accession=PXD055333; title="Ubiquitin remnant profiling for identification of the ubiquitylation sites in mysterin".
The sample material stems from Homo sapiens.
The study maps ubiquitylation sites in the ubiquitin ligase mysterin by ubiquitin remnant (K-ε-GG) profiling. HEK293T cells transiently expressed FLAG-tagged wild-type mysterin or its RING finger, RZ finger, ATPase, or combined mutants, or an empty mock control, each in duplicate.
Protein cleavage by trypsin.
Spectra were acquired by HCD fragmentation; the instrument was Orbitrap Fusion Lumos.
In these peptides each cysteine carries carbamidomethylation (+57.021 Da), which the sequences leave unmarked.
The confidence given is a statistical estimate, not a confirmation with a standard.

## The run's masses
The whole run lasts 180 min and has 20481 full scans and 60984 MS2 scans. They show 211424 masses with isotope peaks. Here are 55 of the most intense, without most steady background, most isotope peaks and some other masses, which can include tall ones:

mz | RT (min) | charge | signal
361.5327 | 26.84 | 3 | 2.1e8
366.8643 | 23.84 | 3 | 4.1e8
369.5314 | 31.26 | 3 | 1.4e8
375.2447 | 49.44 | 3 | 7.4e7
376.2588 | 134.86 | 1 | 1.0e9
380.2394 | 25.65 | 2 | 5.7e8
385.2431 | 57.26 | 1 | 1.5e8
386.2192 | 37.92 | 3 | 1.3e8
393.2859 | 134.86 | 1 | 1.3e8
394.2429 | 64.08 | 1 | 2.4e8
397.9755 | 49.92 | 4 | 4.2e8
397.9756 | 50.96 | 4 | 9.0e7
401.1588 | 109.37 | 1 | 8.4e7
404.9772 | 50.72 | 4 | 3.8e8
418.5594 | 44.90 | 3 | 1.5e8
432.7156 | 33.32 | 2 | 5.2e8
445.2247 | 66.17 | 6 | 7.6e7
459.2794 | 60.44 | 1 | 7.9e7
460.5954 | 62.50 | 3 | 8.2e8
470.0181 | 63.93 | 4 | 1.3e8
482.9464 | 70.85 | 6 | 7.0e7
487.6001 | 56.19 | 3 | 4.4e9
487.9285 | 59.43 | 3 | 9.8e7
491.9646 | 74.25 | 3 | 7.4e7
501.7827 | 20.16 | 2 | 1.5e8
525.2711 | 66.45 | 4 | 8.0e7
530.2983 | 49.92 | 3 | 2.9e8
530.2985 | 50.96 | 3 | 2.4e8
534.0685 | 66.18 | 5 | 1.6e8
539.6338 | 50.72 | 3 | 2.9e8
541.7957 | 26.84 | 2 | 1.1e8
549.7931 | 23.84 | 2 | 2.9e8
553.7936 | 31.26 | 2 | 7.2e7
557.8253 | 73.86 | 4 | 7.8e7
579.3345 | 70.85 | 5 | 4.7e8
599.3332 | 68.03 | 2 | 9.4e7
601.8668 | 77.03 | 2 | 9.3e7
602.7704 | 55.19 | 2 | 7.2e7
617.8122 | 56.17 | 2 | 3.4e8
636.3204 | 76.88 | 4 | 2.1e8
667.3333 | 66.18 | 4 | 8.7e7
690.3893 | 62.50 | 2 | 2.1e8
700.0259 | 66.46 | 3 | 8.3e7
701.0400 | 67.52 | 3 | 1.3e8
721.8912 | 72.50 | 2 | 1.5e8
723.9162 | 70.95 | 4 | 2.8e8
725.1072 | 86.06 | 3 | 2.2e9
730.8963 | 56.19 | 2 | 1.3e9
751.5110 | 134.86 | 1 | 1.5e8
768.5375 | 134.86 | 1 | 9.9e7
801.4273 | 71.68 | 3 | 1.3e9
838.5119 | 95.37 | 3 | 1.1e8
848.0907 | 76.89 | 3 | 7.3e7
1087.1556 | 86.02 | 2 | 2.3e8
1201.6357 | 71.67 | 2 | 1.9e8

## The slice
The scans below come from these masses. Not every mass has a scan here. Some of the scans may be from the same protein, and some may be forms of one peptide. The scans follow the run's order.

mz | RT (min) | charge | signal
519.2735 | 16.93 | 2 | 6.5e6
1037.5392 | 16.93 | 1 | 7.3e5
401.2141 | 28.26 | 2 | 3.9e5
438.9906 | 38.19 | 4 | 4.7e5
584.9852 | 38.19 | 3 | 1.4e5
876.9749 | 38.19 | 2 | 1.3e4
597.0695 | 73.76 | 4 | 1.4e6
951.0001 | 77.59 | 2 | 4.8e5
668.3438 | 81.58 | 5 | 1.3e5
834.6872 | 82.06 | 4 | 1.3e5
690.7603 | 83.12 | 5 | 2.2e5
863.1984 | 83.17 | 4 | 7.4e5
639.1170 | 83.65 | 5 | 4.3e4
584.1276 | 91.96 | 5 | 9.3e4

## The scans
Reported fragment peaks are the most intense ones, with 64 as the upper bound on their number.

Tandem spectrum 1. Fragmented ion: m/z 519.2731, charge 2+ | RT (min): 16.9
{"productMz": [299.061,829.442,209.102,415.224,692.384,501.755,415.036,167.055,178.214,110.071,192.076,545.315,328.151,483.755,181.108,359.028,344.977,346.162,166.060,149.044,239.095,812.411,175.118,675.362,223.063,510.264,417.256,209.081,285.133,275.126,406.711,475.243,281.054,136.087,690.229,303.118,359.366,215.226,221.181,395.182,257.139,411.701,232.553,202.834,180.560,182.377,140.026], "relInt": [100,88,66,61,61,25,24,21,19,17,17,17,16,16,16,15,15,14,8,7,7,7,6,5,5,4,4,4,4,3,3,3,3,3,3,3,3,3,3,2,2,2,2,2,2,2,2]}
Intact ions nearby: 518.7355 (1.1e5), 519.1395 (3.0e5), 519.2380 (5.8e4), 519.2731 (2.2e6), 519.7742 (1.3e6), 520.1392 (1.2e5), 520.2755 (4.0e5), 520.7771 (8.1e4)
Shortlist:
1. AHHFQK[GG]R, 99%
From: E3 ubiquitin-protein ligase RNF213 (RNF213, Q63HN8)
Peaks accounted for:
829.442: y5
209.102: b2
415.224: y5++
692.384: y4
110.071: imm. H
545.315: y3
328.151: b3-H2O
483.755: y6++
181.108: a2
346.162: b3
812.411: y5-NH3
175.118: y1
675.362: y4-NH3
510.264: prec-H2O++
417.256: y2
285.133: int HF
275.126: int HH
406.711: y5-NH3++
475.243: y6-NH3++
257.139: int HF-CO

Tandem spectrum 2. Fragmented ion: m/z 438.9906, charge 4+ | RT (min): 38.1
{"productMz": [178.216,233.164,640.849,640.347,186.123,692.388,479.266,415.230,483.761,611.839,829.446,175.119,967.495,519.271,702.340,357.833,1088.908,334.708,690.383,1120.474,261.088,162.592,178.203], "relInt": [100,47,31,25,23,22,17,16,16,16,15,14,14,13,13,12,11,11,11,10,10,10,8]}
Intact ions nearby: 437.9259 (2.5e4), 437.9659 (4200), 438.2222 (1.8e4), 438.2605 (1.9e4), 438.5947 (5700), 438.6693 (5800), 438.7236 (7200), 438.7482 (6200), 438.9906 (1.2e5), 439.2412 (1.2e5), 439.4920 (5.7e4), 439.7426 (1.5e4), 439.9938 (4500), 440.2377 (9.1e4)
Compared with scan 1, the neutral mass is about 715.40 Da heavier. Shared peaks include that scan's y1, y4, y5, y5++ and y6++.
Shortlist:
1. FINVK[GG]AHHFQK[GG]R, 90%
From: E3 ubiquitin-protein ligase RNF213 (RNF213, Q63HN8)
Peaks accounted for:
233.164: a2
640.849: y8++ iso1
640.347: y8++
692.388: y4
415.230: y5++
483.761: y6++
829.446: y5
175.119: y1
519.271: y7++

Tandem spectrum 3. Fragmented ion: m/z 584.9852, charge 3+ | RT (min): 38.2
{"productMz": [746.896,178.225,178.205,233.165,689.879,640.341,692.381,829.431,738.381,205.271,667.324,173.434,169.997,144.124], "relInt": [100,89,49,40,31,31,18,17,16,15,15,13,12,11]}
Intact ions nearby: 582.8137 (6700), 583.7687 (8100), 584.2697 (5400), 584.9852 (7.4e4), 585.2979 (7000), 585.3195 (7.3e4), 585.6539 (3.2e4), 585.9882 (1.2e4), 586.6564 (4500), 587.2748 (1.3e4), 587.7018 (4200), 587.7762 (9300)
Shortlist:
1. FINVK[GG]AHHFQK[GG]R, 40%
From: E3 ubiquitin-protein ligase RNF213 (RNF213, Q63HN8), if the peptide is right
Peaks accounted for:
746.896: y10++
233.165: a2
689.879: y9++
640.341: y8++
692.381: y4
829.431: y5
738.381: y10-NH3++

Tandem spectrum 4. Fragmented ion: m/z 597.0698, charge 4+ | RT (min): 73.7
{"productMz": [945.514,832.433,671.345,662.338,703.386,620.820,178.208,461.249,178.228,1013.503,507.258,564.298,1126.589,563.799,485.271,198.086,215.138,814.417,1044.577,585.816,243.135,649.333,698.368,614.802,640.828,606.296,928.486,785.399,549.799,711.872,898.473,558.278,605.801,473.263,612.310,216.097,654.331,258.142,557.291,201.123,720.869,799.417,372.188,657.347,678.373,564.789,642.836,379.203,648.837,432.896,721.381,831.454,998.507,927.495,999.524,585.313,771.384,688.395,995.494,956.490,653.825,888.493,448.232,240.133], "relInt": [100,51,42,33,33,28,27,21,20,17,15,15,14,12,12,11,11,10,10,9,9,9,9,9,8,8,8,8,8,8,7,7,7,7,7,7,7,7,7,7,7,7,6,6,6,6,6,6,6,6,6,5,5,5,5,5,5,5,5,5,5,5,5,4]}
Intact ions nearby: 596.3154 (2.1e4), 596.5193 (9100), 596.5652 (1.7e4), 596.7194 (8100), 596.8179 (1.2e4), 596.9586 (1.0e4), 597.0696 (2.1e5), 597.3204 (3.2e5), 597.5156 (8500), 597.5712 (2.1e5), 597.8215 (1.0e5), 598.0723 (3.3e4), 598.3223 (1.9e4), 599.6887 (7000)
Shortlist:
1. LEK[GG]HYLDINTVLEK[GG]WQK, 80%
From: E3 ubiquitin-protein ligase RNF213 (RNF213, Q63HN8), if the peptide is right
Peaks accounted for:
945.514: y6
832.433: y5
671.345: b10++
662.338: b10-H2O++
703.386: y4
620.820: b9++
461.249: y3
1013.503: b7
507.258: b7++
564.298: b8++ iso1
1126.589: b8
563.799: b8++
485.271: b3
198.086: int NT-H2O
215.138: a2
814.417: y5-H2O
1044.577: y7
243.135: b2
928.486: y6-NH3
785.399: b5
711.872: b11-H2O++
898.473: b6
473.263: y6++
612.310: b9-NH3++
216.097: int NT
258.142: y2-NH3
201.123: int TV
720.869: b11++
372.188: int EK[GG]
678.373: y10-NH3++
927.495: y6-H2O
995.494: b7-H2O

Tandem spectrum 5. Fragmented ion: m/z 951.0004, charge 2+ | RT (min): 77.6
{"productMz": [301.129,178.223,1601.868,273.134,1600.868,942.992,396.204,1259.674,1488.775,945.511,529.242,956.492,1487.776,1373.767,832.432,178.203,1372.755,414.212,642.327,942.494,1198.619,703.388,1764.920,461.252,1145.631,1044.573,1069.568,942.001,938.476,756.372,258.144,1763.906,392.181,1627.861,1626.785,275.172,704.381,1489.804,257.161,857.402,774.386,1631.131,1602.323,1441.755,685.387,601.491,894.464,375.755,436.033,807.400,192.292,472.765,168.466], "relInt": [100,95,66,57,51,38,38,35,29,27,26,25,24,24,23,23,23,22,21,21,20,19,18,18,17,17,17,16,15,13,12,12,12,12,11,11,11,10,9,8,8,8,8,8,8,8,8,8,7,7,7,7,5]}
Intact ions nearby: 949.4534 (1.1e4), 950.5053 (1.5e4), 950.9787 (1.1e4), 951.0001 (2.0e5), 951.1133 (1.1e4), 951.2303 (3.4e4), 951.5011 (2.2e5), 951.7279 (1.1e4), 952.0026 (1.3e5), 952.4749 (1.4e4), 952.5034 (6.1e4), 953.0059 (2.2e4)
Shortlist:
1. HYLDINTVLEK[GG]WQK, 99%
From: E3 ubiquitin-protein ligase RNF213 (RNF213, Q63HN8)
Peaks accounted for:
301.129: b2
1601.868: y12 iso1
273.134: a2
1600.868: y12
942.992: prec-NH3++ iso1
396.204: b3-H2O
1259.674: y9
1488.775: y11 iso1
945.511: y6
529.242: b4
956.492: b8
1487.776: y11
1373.767: y10 iso1
832.432: y5
1372.755: y10
414.212: b3
642.327: b5
942.494: prec-NH3++
1198.619: b10
703.388: y4
1764.920: y13 iso1
461.252: y3
1145.631: y8
1044.573: y7
1069.568: b9
942.001: prec-H2O++
938.476: b8-H2O
756.372: b6
258.144: y2-NH3
1763.906: y13
392.181: int YLD
275.172: y2
257.161: y2-H2O
857.402: b7

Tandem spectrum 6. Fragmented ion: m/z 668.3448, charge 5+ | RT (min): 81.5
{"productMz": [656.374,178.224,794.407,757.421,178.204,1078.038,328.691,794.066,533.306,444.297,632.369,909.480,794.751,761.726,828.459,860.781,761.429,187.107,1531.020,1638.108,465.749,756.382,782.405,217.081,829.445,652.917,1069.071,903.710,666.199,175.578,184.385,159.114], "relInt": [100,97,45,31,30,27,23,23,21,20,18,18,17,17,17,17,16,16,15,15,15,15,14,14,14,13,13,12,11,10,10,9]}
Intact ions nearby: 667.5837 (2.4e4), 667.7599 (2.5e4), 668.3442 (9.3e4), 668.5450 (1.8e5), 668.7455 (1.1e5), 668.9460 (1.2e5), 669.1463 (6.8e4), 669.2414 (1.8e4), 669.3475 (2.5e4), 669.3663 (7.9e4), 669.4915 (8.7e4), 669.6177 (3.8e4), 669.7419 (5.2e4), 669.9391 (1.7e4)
Shortlist:
1. ALTEELHQK[GG]VSEEAKSILLN[Deamidated]CATPDAVVR with an M+1 precursor, 40%
2. ALTEELHQ[Deamidated]K[GG]VSEEAKSILLNCATPDAVVR with an M+1 precursor, 5%
3. ALTEELHQKVSEEAK[GG]SILLNCATPDAVVR with an M+2 precursor, 5%
4. ALTEELHQK[GG]VSEEAKSILLNCATPDAVVR with an M+2 precursor, 5%
From: E3 ubiquitin-protein ligase RNF213 (RNF213, Q63HN8), if the peptide is right
Peaks accounted for, assuming the first:
656.374: y6
794.407: b7
757.421: y7
328.691: y6++
444.297: y4
828.459: y8
860.781: b22+++
829.445: y15++

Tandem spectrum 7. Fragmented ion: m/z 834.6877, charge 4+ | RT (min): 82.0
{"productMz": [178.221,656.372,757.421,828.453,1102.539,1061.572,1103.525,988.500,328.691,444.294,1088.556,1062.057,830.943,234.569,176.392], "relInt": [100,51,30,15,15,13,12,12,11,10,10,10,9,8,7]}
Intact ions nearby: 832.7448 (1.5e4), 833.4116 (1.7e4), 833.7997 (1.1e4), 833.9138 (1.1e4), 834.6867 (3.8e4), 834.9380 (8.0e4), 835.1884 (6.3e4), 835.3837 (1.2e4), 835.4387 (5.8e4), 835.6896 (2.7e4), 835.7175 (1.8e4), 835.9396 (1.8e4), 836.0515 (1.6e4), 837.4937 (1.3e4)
Shortlist:
1. ALTEELHQK[GG]VSEEAKSILLNCATPDAVVR, 30%
2. ALTEELHQKVSEEAK[GG]SILLNCATPDAVVR, 30%
Positional isomers that this scan does not fully resolve.
From: E3 ubiquitin-protein ligase RNF213 (RNF213, Q63HN8), if the peptide is right
Peaks accounted for, assuming the first:
656.372: y6
757.421: y7
828.453: y8
1102.539: y10
988.500: y9
328.691: y6++
444.294: y4

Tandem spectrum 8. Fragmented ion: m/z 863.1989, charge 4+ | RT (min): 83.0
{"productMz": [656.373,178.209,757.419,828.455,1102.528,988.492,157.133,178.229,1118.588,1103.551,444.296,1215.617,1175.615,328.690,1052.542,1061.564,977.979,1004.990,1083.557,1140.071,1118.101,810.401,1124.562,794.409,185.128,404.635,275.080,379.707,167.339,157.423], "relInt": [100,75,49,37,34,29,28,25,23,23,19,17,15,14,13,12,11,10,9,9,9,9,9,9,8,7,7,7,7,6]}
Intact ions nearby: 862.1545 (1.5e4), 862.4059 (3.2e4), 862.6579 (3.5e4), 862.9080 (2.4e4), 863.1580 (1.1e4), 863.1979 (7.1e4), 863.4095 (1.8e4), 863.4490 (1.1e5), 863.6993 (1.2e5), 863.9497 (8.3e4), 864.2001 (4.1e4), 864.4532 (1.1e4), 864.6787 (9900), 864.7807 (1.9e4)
Shortlist:
1. ALTEELHQK[GG]VSEEAK[GG]SILLNCATPDAVVR, 30%
From: E3 ubiquitin-protein ligase RNF213 (RNF213, Q63HN8), if the peptide is right
Peaks accounted for:
656.373: y6
757.419: y7
828.455: y8
1102.528: y10
988.492: y9
157.133: a2
444.296: y4
1215.617: y11
328.690: y6++
1052.542: b17-H2O++
1004.990: b16++
1118.101: b18++
794.409: b7
185.128: b2
275.080: int NC

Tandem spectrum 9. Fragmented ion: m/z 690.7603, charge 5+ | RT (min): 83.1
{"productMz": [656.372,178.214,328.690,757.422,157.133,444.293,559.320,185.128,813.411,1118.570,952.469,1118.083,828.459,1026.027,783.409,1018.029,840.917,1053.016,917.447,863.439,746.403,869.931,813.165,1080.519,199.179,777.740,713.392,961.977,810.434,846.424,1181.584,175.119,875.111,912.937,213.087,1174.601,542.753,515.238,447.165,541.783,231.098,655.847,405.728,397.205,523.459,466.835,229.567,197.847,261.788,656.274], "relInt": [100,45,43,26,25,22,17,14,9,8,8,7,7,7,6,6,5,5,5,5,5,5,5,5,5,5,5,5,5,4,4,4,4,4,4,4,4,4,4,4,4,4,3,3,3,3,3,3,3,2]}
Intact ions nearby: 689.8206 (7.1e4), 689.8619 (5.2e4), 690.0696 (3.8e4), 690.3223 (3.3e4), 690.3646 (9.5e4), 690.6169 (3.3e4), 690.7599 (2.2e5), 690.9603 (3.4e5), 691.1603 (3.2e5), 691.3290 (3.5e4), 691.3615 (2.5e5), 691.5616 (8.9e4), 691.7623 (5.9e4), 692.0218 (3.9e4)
Shortlist:
1. ALTEELHQK[GG]VSEEAK[GG]SILLNCATPDAVVR, 25%
From: E3 ubiquitin-protein ligase RNF213 (RNF213, Q63HN8), if the peptide is right
Peaks accounted for:
656.372: y6
328.690: y6++
757.422: y7
157.133: a2
444.293: y4
559.320: y5
185.128: b2
1118.083: b18++
828.459: y8
175.119: y1
213.087: int PD
447.165: int NCAT
231.098: int TE
655.847: y12-H2O++
405.728: y8-H2O++
397.205: b4-H2O

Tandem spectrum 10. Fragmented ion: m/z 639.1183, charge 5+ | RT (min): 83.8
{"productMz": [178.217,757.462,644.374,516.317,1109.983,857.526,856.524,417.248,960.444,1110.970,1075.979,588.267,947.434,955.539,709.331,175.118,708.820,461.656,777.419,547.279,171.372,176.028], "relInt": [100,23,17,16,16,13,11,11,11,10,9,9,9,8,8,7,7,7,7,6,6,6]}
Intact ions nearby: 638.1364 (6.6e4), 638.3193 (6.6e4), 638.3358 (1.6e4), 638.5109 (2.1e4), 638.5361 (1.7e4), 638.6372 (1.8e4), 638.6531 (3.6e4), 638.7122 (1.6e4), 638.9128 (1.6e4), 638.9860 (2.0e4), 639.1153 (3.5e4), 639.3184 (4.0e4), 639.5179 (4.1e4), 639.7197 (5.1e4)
Shortlist:
1. HK[GG]YSPSDVFIGYHSDACASVVLQVIER, 90%
From: E3 ubiquitin-protein ligase RNF213 (RNF213, Q63HN8)
Peaks accounted for:
757.462: y6
644.374: y5
516.317: y4
1109.983: b19-H2O++
856.524: y7
417.248: y3
588.267: b9++
709.331: b5-H2O
175.118: y1

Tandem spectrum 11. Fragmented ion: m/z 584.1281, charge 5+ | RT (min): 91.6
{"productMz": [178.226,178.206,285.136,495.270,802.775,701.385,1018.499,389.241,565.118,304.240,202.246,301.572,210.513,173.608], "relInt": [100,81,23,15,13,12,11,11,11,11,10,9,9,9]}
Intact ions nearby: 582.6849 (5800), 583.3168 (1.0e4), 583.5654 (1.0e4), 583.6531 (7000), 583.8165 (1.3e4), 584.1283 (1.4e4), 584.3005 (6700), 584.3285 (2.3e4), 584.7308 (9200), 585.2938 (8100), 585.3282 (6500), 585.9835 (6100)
Shortlist:
1. HFPIPLINRLEK[GG]HYLDINTVLEK, 55%
From: E3 ubiquitin-protein ligase RNF213 (RNF213, Q63HN8), if the peptide is right
Peaks accounted for:
285.136: b2
495.270: b4
389.241: y3

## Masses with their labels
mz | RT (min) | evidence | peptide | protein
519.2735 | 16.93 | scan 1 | AHHFQK[GG]R | RNF213
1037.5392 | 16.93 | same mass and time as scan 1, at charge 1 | AHHFQK[GG]R | RNF213
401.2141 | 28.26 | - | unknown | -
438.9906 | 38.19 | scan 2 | FINVK[GG]AHHFQK[GG]R | RNF213
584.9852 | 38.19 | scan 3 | FINVK[GG]AHHFQK[GG]R (only a guess) | RNF213, if the peptide is right
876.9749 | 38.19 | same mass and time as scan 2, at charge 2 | FINVK[GG]AHHFQK[GG]R | RNF213
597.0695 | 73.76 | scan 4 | LEK[GG]HYLDINTVLEK[GG]WQK (uncertain) | RNF213, if the peptide is right
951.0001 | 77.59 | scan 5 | HYLDINTVLEK[GG]WQK | RNF213
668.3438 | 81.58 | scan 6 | ALTEELHQK[GG]VSEEAKSILLN[Deamidated]CATPDAVVR with an M+1 precursor (only a guess) | RNF213, if the peptide is right
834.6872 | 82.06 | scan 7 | ALTEELHQK[GG]VSEEAKSILLNCATPDAVVR (only a guess) | RNF213, if the peptide is right
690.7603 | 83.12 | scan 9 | ALTEELHQK[GG]VSEEAK[GG]SILLNCATPDAVVR (only a guess) | RNF213, if the peptide is right
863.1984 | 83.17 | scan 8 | ALTEELHQK[GG]VSEEAK[GG]SILLNCATPDAVVR (only a guess) | RNF213, if the peptide is right
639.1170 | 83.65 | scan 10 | HK[GG]YSPSDVFIGYHSDACASVVLQVIER | RNF213
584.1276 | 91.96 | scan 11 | HFPIPLINRLEK[GG]HYLDINTVLEK (uncertain) | RNF213, if the peptide is right

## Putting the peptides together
- Scans 1, 2, 5 and 10: 4 peptides of E3 ubiquitin-protein ligase RNF213 (RNF213, Q63HN8). These scans cover residues 3172-3185 and 3198-3236 of its 5207 residues. Scans 3, 4, 6, 7, 8, 9 and 11 may belong here too.